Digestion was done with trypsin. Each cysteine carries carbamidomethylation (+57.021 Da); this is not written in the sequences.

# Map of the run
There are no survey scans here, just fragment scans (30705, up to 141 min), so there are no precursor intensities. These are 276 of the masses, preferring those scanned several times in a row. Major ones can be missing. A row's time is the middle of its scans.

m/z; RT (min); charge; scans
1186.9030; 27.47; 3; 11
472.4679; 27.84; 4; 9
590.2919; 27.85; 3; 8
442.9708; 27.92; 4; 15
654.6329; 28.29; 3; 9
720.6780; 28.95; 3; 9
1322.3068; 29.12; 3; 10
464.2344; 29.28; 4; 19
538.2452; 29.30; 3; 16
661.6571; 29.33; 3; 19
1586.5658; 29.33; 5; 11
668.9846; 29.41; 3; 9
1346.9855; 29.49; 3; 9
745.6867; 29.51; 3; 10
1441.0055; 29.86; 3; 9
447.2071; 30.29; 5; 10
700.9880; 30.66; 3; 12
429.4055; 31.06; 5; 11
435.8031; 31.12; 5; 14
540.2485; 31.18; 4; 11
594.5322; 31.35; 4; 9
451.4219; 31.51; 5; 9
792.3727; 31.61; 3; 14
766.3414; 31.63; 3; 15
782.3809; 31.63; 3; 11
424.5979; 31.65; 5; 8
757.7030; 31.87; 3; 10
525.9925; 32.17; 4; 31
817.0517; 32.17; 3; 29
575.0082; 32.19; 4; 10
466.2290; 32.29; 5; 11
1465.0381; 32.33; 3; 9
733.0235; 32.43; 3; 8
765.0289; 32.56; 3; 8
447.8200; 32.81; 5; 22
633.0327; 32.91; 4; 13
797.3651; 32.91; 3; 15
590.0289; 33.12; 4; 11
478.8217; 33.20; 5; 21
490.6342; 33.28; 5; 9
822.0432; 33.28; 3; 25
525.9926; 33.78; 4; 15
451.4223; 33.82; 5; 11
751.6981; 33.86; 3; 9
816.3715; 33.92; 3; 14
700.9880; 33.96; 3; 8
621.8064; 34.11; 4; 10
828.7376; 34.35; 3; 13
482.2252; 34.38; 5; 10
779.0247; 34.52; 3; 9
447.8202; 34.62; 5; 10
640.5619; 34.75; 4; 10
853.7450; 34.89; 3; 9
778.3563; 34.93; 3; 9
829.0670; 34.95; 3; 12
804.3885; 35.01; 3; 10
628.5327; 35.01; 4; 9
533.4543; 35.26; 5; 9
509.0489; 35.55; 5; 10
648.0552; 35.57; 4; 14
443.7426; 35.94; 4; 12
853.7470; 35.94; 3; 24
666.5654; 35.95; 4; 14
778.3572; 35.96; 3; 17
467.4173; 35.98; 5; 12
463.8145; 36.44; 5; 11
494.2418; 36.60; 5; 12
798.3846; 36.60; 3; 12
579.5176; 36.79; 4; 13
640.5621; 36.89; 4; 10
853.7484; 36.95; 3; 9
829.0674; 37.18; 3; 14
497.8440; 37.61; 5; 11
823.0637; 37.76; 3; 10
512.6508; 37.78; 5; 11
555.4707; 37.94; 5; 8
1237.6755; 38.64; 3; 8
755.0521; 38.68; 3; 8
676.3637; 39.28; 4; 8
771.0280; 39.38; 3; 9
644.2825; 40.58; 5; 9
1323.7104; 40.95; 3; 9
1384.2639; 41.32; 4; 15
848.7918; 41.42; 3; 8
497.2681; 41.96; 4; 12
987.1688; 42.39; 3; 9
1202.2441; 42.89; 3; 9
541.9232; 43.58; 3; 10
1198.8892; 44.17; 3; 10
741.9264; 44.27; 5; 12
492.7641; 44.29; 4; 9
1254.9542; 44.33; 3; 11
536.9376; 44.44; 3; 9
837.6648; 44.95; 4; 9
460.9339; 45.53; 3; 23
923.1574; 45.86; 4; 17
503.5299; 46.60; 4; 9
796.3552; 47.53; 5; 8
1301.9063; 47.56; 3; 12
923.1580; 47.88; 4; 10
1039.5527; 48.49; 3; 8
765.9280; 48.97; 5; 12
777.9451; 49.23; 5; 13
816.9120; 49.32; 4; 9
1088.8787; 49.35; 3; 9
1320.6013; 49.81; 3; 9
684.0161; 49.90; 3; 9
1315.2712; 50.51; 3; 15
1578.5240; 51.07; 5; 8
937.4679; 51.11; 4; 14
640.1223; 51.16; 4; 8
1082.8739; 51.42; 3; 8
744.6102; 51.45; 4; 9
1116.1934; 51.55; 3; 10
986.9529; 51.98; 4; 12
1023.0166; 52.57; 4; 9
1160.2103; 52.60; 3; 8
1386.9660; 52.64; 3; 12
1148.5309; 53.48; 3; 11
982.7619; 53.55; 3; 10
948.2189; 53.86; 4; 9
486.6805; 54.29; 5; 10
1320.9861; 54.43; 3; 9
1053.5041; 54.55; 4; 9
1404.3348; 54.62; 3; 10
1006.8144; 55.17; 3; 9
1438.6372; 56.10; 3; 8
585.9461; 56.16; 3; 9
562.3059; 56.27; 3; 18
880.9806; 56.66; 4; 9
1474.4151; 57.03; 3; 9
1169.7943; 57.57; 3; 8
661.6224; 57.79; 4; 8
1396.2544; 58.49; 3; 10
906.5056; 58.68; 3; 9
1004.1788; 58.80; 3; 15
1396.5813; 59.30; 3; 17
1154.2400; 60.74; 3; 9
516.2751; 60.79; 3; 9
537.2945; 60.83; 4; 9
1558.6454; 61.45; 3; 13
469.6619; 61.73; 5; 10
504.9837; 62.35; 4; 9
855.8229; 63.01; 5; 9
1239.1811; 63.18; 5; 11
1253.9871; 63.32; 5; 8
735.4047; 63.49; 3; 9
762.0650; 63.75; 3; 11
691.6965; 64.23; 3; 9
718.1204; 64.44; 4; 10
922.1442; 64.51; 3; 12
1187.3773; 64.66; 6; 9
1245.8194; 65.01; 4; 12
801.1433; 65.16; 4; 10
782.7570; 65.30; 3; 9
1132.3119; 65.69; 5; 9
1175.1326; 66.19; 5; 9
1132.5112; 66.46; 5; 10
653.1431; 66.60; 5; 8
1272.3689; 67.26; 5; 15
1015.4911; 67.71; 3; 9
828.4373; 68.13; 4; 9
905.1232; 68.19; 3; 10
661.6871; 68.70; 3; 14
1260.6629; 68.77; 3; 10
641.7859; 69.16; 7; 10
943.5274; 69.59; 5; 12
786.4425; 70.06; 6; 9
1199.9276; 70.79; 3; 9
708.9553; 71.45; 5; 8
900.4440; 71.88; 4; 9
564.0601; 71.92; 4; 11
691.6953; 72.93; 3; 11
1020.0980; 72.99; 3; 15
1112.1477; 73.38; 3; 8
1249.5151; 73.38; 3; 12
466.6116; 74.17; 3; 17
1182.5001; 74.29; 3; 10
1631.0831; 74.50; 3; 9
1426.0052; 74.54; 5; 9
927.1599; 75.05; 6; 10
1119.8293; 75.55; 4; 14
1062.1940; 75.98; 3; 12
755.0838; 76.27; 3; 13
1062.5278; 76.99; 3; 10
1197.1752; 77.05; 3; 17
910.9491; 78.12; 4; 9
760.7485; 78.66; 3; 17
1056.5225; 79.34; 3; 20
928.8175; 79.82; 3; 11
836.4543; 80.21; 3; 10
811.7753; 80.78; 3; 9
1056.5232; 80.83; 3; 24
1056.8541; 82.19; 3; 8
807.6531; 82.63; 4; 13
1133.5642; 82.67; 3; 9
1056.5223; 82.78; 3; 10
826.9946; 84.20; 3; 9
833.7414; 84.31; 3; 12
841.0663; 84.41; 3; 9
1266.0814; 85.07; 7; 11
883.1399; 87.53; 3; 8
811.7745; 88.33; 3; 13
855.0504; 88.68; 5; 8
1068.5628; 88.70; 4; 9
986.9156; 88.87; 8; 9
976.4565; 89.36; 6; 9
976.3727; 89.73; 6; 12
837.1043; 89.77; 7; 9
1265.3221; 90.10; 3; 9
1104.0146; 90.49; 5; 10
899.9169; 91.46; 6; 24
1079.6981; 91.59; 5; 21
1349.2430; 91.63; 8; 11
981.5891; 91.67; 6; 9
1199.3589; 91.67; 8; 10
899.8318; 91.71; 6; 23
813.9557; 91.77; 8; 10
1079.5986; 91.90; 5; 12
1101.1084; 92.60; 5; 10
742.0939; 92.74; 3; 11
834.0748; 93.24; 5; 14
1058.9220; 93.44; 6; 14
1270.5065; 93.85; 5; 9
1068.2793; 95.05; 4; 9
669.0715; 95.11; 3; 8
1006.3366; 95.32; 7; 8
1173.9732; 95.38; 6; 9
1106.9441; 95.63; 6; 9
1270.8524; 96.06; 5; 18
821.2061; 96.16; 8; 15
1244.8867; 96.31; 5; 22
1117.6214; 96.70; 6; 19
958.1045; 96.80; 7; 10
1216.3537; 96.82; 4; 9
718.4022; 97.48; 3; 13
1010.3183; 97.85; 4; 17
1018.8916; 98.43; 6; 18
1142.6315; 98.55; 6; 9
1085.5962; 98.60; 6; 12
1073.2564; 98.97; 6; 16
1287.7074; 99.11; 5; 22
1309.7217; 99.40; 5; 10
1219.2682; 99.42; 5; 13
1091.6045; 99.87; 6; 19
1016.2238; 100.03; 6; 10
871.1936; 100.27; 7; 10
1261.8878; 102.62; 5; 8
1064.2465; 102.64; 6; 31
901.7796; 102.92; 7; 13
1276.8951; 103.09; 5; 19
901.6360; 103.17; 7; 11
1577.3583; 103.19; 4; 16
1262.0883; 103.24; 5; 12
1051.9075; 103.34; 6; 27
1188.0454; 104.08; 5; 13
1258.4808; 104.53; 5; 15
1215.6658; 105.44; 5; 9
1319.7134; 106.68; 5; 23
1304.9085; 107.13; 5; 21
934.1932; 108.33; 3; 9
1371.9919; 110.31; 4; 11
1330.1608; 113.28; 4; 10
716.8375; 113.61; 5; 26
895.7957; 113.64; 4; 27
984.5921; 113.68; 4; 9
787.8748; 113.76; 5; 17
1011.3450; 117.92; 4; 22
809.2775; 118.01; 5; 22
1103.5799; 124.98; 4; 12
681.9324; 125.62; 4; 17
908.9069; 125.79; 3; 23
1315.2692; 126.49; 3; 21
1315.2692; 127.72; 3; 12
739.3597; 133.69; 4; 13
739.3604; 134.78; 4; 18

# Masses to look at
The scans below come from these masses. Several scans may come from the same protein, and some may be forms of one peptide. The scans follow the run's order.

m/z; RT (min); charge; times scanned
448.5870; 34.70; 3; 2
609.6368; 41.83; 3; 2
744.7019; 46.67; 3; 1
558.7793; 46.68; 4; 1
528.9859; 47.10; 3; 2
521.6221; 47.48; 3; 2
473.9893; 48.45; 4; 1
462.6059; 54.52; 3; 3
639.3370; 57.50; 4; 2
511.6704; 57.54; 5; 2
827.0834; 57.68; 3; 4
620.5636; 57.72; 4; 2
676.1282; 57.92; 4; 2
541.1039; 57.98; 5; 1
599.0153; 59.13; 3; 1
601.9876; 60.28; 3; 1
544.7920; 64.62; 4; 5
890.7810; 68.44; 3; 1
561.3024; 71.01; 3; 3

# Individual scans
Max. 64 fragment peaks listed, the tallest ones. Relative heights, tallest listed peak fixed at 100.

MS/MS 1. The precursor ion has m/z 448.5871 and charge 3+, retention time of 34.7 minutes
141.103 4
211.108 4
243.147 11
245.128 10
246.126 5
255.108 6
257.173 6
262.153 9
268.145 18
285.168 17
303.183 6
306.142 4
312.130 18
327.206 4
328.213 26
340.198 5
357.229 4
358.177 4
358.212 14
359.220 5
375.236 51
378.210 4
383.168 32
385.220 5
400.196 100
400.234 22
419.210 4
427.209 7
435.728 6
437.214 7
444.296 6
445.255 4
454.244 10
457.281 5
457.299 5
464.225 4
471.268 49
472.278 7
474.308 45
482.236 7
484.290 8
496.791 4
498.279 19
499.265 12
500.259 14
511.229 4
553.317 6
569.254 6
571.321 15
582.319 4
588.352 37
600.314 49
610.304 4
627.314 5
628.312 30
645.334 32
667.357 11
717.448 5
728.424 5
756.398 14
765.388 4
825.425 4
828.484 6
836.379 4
Rank 1: AGRDVEKNVLSR
Certainty: 99%
Runners-up: none close
Explained peaks:
y2	262.153
y3	375.236
y4	474.308
y5	588.352
b3	285.168
b4	400.196
b5	499.265
b6	628.312
b7	756.398
b8++	435.728
y2-NH3	245.128
y3-H2O	357.229
y3-NH3	358.212
y4-NH3	457.281
y5-NH3	571.321
b3-NH3	268.145
b4-NH3	383.168
b5-NH3	482.236
b6-H2O	610.304
b6-NH3++	306.142
b8-NH3++	427.209
a3	257.173
a5	471.268
a6	600.314
int(KN)	243.147
int(NVL)	327.206

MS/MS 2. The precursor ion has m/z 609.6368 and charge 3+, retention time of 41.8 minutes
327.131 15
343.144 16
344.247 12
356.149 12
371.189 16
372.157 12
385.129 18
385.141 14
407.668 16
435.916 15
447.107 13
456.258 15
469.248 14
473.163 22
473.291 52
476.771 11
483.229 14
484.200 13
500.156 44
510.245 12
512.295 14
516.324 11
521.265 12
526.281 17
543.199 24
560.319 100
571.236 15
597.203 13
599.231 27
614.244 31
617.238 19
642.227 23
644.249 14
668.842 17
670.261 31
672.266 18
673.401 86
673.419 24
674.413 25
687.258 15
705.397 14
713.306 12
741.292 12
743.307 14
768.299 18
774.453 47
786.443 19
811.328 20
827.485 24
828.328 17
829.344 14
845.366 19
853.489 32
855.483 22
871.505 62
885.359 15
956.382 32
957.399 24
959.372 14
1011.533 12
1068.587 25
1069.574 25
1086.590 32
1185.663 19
Rank 1: AADSCHVSQPTLSGQIR
Certainty: 99%
Runners-up: none close
Explained peaks:
y4	473.291
y5	560.319
y6	673.401
y7	774.453
y8	871.505
y10	1086.590
y11	1185.663
b6	642.227
b7	741.292
b8	828.328
b9	956.382
y4-NH3	456.258
y8-H2O	853.489
y10-H2O	1068.587
y10-NH3	1069.574
b4-H2O	327.131
a7	713.306
int(SCH)	385.129
int(SCHV)	484.200
int(DSCH)	500.156

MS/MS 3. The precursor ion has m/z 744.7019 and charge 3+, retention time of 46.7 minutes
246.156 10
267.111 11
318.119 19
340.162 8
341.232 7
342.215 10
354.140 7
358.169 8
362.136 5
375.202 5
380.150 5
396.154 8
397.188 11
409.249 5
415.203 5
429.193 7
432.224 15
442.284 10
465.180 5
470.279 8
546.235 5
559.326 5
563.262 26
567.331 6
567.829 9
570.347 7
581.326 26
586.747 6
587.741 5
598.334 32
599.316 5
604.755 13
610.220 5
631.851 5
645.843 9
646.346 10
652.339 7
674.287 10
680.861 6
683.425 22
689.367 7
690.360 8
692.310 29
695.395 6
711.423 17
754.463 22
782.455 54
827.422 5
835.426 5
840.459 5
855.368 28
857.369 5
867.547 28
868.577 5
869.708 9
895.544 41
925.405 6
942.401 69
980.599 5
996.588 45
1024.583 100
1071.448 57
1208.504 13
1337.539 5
Rank 1: LAREQLALEHESYEMGEAR
Certainty: 99%
Runners-up: none close
Explained peaks:
y2	246.156
y3	375.202
y4	432.224
y5	563.262
y6	692.310
y7	855.368
y8	942.401
y9	1071.448
y10	1208.504
y10++	604.755
y11	1337.539
b3	341.232
b4	470.279
b5	598.334
b6	711.423
b7	782.455
b8	895.544
b9	1024.583
b10++	581.326
b11++	645.843
b12++	689.367
b14++	835.426
y3-NH3	358.169
y4-NH3	415.203
y5-NH3	546.235
y6-H2O	674.287
b12-NH3++	680.861
a6	683.425
a7	754.463
a8	867.547
a9	996.588
int(EH)	267.111
int(HES)	354.140
int(ESY-H2O)	362.136
int(ESY)	380.150
int(EHE)	396.154
b11++ iso1	646.346

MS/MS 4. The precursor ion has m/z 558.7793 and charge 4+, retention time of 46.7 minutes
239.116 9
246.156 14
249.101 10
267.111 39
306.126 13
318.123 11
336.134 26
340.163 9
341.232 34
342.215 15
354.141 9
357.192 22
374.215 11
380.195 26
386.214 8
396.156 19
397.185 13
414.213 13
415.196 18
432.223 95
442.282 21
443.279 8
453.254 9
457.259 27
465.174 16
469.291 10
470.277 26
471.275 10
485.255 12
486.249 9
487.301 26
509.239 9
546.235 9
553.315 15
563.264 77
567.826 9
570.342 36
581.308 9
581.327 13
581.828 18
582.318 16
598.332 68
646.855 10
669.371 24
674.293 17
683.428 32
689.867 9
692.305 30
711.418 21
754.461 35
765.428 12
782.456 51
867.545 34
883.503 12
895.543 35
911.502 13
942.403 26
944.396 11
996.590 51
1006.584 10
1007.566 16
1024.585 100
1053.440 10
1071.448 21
The same neutral mass as scan 3, in a different charge state and at about the same time. The peaks in common include scan 3's b9, b10++, y2, y4, y5, y6, y8 and y9.
Rank 1: LAREQLALEHESYEMGEAR
Certainty: 99%
Runners-up: none close
Explained peaks:
y2	246.156
y4	432.223
y5	563.264
y6	692.305
y8	942.403
y9	1071.448
b3	341.232
b4	470.277
b5	598.332
b6	711.418
b7	782.456
b8	895.543
b9	1024.585
b10++	581.327
y3-H2O	357.192
y4-H2O	414.213
y4-NH3	415.196
y5-NH3	546.235
y6-H2O	674.293
y9-H2O	1053.440
b5-NH3	581.308
b7-NH3	765.428
b9-NH3	1007.566
a4	442.282
a5	570.342
a6	683.428
a7	754.461
a8	867.545
a9	996.590
int(EH-CO)	239.116
int(EH-H2O)	249.101
int(EH)	267.111
int(HES-H2O)	336.134
int(HES)	354.141
int(LEH)	380.195
int(EHE)	396.156
int(LEHE)	509.239

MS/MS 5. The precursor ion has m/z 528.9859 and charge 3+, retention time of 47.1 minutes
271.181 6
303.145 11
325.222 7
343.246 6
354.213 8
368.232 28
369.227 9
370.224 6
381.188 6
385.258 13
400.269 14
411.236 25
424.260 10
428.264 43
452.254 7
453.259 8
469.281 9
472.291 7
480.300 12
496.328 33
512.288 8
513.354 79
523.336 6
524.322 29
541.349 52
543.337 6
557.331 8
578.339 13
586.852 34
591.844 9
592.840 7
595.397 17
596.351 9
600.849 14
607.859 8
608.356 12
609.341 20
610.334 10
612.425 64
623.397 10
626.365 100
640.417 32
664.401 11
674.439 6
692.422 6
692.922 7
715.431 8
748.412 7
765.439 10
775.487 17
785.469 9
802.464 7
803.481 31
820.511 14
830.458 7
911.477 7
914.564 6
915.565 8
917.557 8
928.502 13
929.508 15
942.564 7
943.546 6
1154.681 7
Rank 1: RTIGLVYRPGSPLR
Certainty: 99%
Runners-up: none close
Explained peaks:
y3	385.258
y4	472.291
y6	626.365
y11++	607.859
y12++	664.401
b4	428.264
b5	541.349
b5++	271.181
b6	640.417
b7	803.481
b8++	480.300
b10++	557.331
b11++	600.849
y3-NH3	368.232
y5-NH3	512.288
y6-H2O	608.356
y6-NH3	609.341
y7-NH3	765.439
y8-NH3	928.502
b3-NH3	354.213
b4-NH3	411.236
b5-H2O	523.336
b5-NH3	524.322
b6-NH3	623.397
b7-H2O	785.469
b8-NH3	942.564
b11-H2O++	591.844
a3	343.246
a4	400.269
a5	513.354
a6	612.425
a7	775.487
int(PGSPL)	452.254
y8-NH3 iso1	929.508

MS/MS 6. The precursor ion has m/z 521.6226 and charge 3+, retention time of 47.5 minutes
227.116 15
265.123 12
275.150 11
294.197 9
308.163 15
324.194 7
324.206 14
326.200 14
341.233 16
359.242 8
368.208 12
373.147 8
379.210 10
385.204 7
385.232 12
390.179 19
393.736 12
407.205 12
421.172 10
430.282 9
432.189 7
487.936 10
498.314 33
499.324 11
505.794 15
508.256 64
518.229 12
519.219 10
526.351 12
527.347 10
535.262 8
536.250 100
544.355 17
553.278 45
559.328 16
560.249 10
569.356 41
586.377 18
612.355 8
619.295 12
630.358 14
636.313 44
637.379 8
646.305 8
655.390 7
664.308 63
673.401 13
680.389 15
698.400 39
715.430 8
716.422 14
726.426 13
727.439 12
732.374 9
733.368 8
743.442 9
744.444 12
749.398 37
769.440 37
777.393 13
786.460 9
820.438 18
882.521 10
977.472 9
Rank 1: SRYEQLAEAIRAR
Certainty: 99%
Runners-up: none close
Explained peaks:
y5	586.377
y6	715.430
y7	786.460
y7++	393.736
b3	407.205
b4	536.250
b5	664.308
b6	777.393
b8	977.472
y3-NH3	385.232
y4-NH3	498.314
y5-NH3	569.356
y6-NH3	698.400
y7-NH3	769.440
y8-NH3	882.521
y9-NH3++	505.794
b2-NH3	227.116
b3-NH3	390.179
b4-NH3	519.219
b5-H2O	646.305
a3	379.210
a4	508.256
a5	636.313
a6	749.398
int(AIR)	341.233
int(YEQ)	421.172

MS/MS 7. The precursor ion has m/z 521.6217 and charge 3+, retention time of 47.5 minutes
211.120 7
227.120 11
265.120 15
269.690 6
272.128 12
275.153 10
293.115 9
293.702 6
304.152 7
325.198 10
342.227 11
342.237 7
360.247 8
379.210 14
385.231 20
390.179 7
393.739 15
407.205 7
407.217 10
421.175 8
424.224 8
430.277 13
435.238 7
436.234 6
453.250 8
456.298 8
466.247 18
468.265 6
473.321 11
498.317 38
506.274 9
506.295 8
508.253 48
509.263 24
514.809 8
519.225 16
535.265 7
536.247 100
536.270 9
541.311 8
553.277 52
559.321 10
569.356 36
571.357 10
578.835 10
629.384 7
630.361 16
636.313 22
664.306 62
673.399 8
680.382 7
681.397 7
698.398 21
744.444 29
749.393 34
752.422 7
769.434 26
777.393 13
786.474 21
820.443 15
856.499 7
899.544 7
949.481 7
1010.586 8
The same precursor as scan 6 and at about the same time. Shared peaks include that scan's b3, b4, b5 and b6.
Rank 1: SRYEQLAEAIRAR
Certainty: 90%
Runners-up: none close
Explained peaks:
y8	899.544
b3	407.205
b4	536.247
b5	664.306
b6	777.393
y3-NH3	385.231
y4-NH3	498.317
y5-NH3	569.356
y6-NH3	698.398
y7-NH3	769.434
b3-NH3	390.179
b4-NH3	519.225
a3	379.210
a4	508.253
a5	636.313
a6	749.393
int(YEQ)	421.175

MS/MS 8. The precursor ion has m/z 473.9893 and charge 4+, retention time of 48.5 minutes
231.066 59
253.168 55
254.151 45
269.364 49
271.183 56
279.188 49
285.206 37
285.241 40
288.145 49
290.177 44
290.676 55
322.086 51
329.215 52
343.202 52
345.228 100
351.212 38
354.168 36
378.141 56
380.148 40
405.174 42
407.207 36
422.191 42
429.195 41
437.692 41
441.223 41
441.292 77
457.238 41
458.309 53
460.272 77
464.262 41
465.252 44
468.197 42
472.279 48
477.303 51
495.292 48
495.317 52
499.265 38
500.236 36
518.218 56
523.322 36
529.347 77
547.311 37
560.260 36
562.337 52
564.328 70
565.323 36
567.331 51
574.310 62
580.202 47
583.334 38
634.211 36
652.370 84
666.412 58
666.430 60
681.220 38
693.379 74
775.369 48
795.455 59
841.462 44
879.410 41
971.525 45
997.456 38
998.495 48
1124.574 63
Rank 1: KRGYSFDDEEHALGLR
Certainty: 90%
Runners-up: none close
Explained peaks:
y3	345.228
y4	458.309
y5	529.347
y6	666.412
y7	795.455
b2	285.206
b5-H2O	574.310

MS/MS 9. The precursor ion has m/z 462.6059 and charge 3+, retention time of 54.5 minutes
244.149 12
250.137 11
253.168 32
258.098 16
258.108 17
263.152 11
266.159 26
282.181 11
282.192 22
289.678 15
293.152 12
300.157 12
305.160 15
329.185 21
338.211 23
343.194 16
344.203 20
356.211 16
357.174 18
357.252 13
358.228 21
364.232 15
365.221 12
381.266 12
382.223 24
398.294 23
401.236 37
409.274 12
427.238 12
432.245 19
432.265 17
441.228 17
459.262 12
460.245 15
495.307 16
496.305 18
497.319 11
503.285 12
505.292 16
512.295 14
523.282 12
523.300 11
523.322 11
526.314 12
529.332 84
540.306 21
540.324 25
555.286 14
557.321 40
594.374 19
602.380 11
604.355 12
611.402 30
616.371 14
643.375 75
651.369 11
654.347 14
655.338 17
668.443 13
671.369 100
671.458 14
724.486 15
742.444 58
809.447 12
Rank 1: MLRGVNVLADAVK
Certainty: 99%
Runners-up: none close
Explained peaks:
y4	432.245
y5	503.285
y6	616.371
y7++	358.228
b3	401.236
b5	557.321
b6	671.369
b4-NH3	441.228
b5-NH3	540.306
b6-NH3	654.347
a5	529.332
a6	643.375
int(ADA)	258.108
int(LAD)	300.157

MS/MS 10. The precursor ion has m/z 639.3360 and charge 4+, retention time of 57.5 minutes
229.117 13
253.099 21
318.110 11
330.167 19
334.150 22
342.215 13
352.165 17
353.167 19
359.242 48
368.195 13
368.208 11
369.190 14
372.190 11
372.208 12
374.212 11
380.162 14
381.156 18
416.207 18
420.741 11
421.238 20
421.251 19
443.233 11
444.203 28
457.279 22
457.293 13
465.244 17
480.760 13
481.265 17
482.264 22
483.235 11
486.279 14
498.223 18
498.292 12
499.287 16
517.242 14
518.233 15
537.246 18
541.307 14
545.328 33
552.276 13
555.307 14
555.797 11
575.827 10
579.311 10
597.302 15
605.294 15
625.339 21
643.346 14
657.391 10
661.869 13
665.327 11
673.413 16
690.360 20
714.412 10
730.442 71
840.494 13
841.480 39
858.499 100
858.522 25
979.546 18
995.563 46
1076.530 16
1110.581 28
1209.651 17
Rank 1: MEGKASLGETIDIVDHQGKWLAR
Certainty: 99%
Runners-up: none close
Explained peaks:
y3	359.242
y4	545.328
y5	673.413
y6	730.442
y7	858.499
y8	995.563
y9	1110.581
y9++	555.797
y10	1209.651
y11++	661.869
b3	318.110
b5	517.242
y3-NH3	342.215
y7-NH3	841.480
y7-NH3++	421.238
int(TID)	330.167
int(VDH)	352.165
int(DHQ)	381.156
int(IVDH)	465.244

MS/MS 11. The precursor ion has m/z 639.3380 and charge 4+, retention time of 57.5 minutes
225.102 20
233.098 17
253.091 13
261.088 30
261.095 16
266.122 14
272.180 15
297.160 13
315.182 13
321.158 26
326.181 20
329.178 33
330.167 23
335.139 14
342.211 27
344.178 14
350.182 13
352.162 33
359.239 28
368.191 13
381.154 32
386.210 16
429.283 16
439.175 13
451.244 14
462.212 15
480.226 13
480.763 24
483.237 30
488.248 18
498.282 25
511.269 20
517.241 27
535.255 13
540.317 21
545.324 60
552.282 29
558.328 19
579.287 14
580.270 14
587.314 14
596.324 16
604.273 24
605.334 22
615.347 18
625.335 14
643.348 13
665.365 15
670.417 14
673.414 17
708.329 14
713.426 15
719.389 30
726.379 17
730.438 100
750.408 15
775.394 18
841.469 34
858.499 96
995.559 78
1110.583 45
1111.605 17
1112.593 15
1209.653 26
The same precursor as scan 10 and at about the same time. Shared peaks include that scan's y3, y4, y5, y6, y7, y8, y9 and y10.
Rank 1: MEGKASLGETIDIVDHQGKWLAR
Certainty: 99%
Runners-up: none close
Explained peaks:
y3	359.239
y4	545.324
y5	673.414
y6	730.438
y7	858.499
y8	995.559
y8++	498.282
y9	1110.583
y10	1209.653
y10++	605.334
y12++	719.389
b2	261.088
b5	517.241
b6	604.273
y3-NH3	342.211
y7-NH3	841.469
y10-H2O++	596.324
b7-H2O++	350.182
a2	233.098
int(KW)	315.182
int(TID)	330.167
int(VDH)	352.162
int(DHQ)	381.154
int(HQGK)	451.244
int(VDHQ)	480.226

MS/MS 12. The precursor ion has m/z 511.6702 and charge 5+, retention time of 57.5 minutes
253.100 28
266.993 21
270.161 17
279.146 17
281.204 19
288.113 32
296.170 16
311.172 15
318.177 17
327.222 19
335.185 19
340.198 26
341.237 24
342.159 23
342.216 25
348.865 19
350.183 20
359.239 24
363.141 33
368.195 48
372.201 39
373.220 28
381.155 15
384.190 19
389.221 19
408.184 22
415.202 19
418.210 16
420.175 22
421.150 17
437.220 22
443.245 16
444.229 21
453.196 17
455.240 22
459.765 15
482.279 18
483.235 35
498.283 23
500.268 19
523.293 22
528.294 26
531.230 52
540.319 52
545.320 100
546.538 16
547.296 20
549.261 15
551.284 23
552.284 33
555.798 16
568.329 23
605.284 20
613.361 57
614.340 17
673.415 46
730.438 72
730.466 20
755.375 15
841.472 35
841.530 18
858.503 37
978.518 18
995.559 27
The same neutral mass as scan 10, at another charge and at about the same time. Shared peaks include scan 10's y3, y4, y5, y6, y7, y8 and y9++.
Rank 1: MEGKASLGETIDIVDHQGKWLAR
Certainty: 90%
Runners-up: none close
Explained peaks:
y3	359.239
y4	545.320
y5	673.415
y6	730.438
y7	858.503
y8	995.559
y8++	498.283
y9++	555.798
y3-NH3	342.216
y4-NH3	528.294
y7-NH3	841.472
y8-NH3	978.518
b7-H2O++	350.183
int(DHQ)	381.155

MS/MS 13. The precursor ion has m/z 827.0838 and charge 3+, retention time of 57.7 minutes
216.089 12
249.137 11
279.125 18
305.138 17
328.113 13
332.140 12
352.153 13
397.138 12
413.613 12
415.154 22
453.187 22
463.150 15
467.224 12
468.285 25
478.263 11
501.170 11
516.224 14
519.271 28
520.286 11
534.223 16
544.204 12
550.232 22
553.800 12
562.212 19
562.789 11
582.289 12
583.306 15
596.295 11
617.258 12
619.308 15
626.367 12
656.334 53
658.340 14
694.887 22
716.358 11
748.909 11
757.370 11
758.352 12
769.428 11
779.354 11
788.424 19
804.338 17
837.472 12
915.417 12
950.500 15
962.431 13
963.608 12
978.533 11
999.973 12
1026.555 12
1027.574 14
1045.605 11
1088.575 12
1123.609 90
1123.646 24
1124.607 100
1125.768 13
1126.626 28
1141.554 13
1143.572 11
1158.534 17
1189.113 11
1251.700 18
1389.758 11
Rank 1: TPDDSFLEWHKPASVLHNMVR
Certainty: 90%
Runners-up: none close
Explained peaks:
y4	519.271
y5	656.334
y8++	478.263
y9	1026.555
y10	1123.609
y11	1251.700
y12++	694.887
y10-NH3++	553.800
int(PDD)	328.113
int(EWH)	453.187
int(PASVL)	468.285
y10 iso1	1124.607

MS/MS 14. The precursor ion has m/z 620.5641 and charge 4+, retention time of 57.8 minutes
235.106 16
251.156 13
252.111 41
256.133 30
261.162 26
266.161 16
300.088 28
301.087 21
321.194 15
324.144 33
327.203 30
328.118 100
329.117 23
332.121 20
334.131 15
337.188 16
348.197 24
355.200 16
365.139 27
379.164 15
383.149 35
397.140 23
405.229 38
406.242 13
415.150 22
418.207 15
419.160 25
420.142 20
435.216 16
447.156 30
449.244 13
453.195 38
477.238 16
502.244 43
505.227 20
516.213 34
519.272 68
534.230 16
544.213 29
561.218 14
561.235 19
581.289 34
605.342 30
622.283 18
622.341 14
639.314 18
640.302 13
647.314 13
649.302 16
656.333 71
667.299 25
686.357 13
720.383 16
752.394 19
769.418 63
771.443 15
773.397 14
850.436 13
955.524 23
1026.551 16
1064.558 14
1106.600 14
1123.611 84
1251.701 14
Same neutral mass as scan 13, in a different charge state and at about the same time. The peaks in common include scan 13's y4, y5, y9, y10 and y11.
Rank 1: TPDDSFLEWHKPASVLHNMVR
Certainty: 90%
Runners-up: none close
Explained peaks:
y3	405.229
y4	519.272
y5	656.333
y6	769.418
y8	955.524
y9	1026.551
y10	1123.611
y11	1251.701
y4-NH3	502.244
y5-NH3	639.314
y6-NH3	752.394
int(PDD)	328.118
int(PASV)	355.200
int(HNM)	383.149
int(PDDS)	415.150
int(SFLE)	477.238
int(EWHK)	581.289
int(PASVLH)	605.342

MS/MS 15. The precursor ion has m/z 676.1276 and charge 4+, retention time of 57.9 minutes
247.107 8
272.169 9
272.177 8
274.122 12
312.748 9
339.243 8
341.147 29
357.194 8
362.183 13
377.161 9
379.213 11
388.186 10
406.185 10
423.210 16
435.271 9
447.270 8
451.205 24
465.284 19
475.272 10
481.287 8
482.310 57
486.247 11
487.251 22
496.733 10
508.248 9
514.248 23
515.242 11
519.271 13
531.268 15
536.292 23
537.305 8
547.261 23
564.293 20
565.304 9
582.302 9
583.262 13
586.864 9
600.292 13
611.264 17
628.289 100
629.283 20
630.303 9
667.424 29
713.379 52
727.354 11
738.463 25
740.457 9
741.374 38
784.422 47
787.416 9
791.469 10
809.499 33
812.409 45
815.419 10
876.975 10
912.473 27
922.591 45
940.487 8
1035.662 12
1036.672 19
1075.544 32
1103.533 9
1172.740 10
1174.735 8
Rank 1: MRPENLAQYIGQQHLLAAGKPLPR
Certainty: 99%
Runners-up: none close
Explained peaks:
y2	272.169
y4	482.310
y6	667.424
y7	738.463
y8	809.499
y9	922.591
y10	1035.662
y11	1172.740
y11++	586.864
b4	514.248
b5	628.289
b6	741.374
b7	812.409
b9	1103.533
y4-NH3	465.284
y15-NH3++	791.469
b5-NH3	611.264
b6-H2O++	362.183
b10-NH3++	600.292
a4	486.247
a6	713.379
a9	1075.544
int(KPL)	339.243
int(PEN)	341.147
int(HLLA)	435.271
int(GQQH)	451.205

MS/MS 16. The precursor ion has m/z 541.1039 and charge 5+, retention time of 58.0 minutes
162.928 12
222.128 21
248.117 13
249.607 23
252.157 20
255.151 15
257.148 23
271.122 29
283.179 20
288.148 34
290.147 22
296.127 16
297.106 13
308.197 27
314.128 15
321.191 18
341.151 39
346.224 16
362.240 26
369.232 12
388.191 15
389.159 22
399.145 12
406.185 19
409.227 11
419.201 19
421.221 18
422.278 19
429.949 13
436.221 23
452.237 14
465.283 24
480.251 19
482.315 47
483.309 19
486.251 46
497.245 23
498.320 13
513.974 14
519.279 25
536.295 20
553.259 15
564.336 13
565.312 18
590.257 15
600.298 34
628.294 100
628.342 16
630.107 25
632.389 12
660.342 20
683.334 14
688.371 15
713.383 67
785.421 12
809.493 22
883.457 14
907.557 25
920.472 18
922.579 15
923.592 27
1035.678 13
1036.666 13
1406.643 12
The same neutral mass as scan 15, in a different charge state and at about the same time. The peaks in common include scan 15's b5, y4, y8, y9 and y10.
Rank 1: MRPENLAQYIGQQHLLAAGKPLPR
Certainty: 90%
Runners-up: none close
Explained peaks:
y4	482.315
y8	809.493
y9	922.579
y9+++	308.197
y10	1035.678
b2	288.148
b5	628.294
y4-NH3	465.283
b2-NH3	271.122
b10-NH3++	600.298
int(RPEN)	497.245

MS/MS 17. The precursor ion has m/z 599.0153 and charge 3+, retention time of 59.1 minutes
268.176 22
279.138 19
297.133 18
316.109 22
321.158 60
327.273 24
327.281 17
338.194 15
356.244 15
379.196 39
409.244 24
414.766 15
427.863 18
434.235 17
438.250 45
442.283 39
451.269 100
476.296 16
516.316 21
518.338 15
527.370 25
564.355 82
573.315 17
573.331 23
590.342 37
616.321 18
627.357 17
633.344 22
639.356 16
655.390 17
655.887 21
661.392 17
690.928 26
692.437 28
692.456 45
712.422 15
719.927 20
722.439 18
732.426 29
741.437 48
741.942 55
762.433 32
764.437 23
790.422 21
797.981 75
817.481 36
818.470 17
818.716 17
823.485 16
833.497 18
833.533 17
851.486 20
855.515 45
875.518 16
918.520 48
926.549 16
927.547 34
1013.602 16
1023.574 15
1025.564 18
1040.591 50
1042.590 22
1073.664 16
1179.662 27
Rank 1: EAITAIRNAYKLIYR
Certainty: 99%
Runners-up: none close
Explained peaks:
y3	451.269
y4	564.355
y6	855.515
y7	926.549
y8	1040.591
y10++	655.390
y12++	741.437
y13++	797.981
y14++	833.497
y2-NH3	321.158
y3-NH3	434.235
y8-NH3	1023.574
y9-NH3	1179.662
y9-NH3++	590.342
y12-H2O++	732.426
b8-H2O	851.486
int(TAIR)	442.283
int(YKLI)	518.338
y10++ iso1	655.887
y12++ iso1	741.942

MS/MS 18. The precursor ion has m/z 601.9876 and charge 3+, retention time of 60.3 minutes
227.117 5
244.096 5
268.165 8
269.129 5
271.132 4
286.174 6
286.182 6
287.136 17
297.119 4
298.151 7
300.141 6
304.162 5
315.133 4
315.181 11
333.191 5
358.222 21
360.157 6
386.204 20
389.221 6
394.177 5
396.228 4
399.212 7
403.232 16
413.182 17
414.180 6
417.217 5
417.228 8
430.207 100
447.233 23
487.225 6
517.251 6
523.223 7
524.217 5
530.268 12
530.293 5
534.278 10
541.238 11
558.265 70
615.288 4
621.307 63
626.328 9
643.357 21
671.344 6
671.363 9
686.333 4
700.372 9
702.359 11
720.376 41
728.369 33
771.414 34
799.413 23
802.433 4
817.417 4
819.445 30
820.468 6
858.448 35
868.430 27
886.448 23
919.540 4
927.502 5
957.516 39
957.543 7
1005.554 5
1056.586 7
Rank 1: SRADQLGASVVVSMVER
Certainty: 99%
Runners-up: none close
Explained peaks:
y2	304.162
y3	403.232
y4	534.278
y5	621.307
y6	720.376
y7	819.445
y9	1005.554
b3	315.181
b4	430.207
b5	558.265
b6	671.344
b7	728.369
b8	799.413
b9	886.448
y2-NH3	287.136
y3-NH3	386.204
y4-NH3	517.251
y6-H2O	702.359
y7-NH3	802.433
b2-NH3	227.117
b3-NH3	298.151
b4-NH3	413.182
b5-NH3	541.238
b9-H2O	868.430
a5	530.268
a6	643.357
a8	771.414
a9	858.448
int(DQ)	244.096
int(ADQ)	315.133
int(VVSM)	417.217

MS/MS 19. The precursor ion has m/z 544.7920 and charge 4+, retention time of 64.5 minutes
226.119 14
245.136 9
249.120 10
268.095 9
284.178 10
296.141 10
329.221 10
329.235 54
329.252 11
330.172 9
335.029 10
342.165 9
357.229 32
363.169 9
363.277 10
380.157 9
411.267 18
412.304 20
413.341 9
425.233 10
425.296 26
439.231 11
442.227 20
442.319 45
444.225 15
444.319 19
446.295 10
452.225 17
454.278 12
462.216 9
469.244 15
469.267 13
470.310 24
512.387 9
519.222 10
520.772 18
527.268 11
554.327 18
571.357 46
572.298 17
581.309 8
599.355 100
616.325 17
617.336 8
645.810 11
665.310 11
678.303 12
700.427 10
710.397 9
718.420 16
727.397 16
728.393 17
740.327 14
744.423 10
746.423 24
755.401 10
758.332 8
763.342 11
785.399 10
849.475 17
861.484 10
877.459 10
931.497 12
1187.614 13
Rank 1: RISLEFMLEQANKFANHK
Certainty: 90%
Runners-up: none close
Explained peaks:
y4	469.244
y5	616.325
y6	744.423
b3	357.229
b4	470.310
b5	599.355
b6	746.423
b7	877.459
b7++	439.231
y4-NH3	452.225
y6-NH3	727.397
y9-NH3++	520.772
a3	329.235
a4	442.319
a5	571.357
a7	849.475

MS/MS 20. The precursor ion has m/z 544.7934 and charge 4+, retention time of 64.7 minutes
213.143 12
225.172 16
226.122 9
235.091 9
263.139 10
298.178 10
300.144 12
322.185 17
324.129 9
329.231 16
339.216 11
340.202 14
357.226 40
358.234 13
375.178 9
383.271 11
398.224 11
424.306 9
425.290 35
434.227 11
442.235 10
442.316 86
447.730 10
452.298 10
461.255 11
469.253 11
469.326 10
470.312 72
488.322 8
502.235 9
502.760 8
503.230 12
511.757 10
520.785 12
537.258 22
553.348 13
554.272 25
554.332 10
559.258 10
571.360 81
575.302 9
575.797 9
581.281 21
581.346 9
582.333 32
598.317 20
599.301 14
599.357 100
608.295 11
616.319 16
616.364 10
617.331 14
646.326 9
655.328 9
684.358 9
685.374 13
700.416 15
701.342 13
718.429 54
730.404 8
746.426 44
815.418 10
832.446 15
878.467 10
Same precursor as scan 19 and at about the same time. Shared peaks include scan 19's b3, b4, b5, b6, y4 and y5.
Rank 1: RISLEFMLEQANKFANHK
Certainty: 90%
Runners-up: none close
Explained peaks:
y4	469.253
y5	616.319
b3	357.226
b4	470.312
b5	599.357
b6	746.426
y5-NH3	599.301
b3-H2O	339.216
b3-NH3	340.202
b4-H2O	452.298
b5-H2O	581.346
b5-NH3	582.333
a3	329.231
a4	442.316
a5	571.360
a6	718.429
int(LEQA)	442.235
int(ANKF)	461.255
int(MLEQ)	502.235

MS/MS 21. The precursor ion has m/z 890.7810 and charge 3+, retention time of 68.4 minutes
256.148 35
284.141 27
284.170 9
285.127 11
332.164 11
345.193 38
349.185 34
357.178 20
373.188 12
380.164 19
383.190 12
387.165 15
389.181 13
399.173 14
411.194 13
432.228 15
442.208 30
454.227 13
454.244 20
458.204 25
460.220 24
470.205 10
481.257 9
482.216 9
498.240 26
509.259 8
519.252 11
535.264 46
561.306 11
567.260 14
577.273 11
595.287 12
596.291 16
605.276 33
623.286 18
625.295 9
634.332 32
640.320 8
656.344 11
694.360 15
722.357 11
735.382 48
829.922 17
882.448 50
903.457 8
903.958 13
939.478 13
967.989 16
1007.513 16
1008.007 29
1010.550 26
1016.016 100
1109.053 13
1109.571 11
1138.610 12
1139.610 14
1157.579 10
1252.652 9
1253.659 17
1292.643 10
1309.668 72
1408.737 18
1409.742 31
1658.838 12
Rank 1: AVADPWPGAFSYVGNQKFTVWSSR
Certainty: 99%
Runners-up: none close
Explained peaks:
y3	349.185
y4	535.264
y5	634.332
y6	735.382
y7	882.448
y8	1010.550
y9	1138.610
y10	1252.652
y11	1309.668
y12	1408.737
y14	1658.838
y14++	829.922
y15++	903.457
y18++	1016.016
y19++	1109.053
y20++	1157.579
b4	357.178
b5	454.227
b6	640.320
y11-NH3	1292.643
y18-NH3++	1007.513
int(PW-CO)	256.148
int(PW)	284.141
int(VWS)	373.188
int(VWSS)	460.220
int(ADPW)	470.205
int(PGAFSY)	623.286
y15++ iso1	903.958
y18-NH3++ iso1	1008.007
y9 iso1	1139.610
y12 iso1	1409.742

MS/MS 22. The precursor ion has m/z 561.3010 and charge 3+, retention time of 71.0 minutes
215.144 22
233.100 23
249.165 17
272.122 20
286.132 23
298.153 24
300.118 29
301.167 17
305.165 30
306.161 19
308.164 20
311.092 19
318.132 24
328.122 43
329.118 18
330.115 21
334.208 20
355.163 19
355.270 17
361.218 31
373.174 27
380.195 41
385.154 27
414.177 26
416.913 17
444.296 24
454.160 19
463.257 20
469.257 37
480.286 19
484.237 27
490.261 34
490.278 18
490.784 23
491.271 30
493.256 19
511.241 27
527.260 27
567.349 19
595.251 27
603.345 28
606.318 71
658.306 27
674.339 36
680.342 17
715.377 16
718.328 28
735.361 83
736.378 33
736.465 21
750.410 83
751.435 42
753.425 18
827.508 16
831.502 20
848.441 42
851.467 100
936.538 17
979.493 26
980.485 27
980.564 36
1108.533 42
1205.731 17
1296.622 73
Rank 1: MDTELLKTFLEVSR
Certainty: 99%
Runners-up: none close
Explained peaks:
y3	361.218
y4	490.261
y5	603.345
y6	750.410
y7	851.467
y8++	490.278
y10	1205.731
b3-H2O	330.115
Another precursor seems to contribute: VGDLSTEMIEHFFR, charge 3, m/z 560.94; its peaks: b3 272.122, y3 469.257, y4 606.318, y5 735.361, y6 848.441

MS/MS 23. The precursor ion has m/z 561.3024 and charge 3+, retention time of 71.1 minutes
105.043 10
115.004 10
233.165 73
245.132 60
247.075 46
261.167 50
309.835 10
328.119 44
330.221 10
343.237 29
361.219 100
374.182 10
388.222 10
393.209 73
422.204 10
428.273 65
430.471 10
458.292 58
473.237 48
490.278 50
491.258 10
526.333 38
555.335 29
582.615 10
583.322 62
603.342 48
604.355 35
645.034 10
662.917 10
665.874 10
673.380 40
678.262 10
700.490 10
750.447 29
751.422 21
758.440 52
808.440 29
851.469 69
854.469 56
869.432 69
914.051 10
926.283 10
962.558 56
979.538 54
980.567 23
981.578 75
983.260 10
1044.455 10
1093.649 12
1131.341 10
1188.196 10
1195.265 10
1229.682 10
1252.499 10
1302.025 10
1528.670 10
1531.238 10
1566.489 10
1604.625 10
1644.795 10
The same precursor as scan 22 and at about the same time. Recurring here: that scan's y3, y5, y7 and y8++.
Rank 1: MDTELLKTFLEVSR
Certainty: 90%
Runners-up: none close
Explained peaks:
y3	361.219
y5	603.342
y7	851.469
y8	979.538
y8++	490.278
b2	247.075
y4-NH3	473.237

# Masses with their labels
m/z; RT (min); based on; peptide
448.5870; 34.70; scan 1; AGRDVEKNVLSR
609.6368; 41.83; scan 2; AADSCHVSQPTLSGQIR
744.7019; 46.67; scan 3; LAREQLALEHESYEMGEAR
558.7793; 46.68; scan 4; LAREQLALEHESYEMGEAR
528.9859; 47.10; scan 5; RTIGLVYRPGSPLR
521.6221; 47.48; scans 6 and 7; SRYEQLAEAIRAR
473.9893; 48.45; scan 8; KRGYSFDDEEHALGLR
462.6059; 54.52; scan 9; MLRGVNVLADAVK
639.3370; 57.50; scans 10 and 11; MEGKASLGETIDIVDHQGKWLAR
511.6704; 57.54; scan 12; MEGKASLGETIDIVDHQGKWLAR
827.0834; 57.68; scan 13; TPDDSFLEWHKPASVLHNMVR
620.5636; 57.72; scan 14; TPDDSFLEWHKPASVLHNMVR
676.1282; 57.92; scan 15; MRPENLAQYIGQQHLLAAGKPLPR
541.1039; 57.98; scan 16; MRPENLAQYIGQQHLLAAGKPLPR
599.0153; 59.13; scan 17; EAITAIRNAYKLIYR
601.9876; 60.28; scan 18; SRADQLGASVVVSMVER
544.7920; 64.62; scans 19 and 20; RISLEFMLEQANKFANHK
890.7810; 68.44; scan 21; AVADPWPGAFSYVGNQKFTVWSSR
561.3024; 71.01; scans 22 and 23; MDTELLKTFLEVSR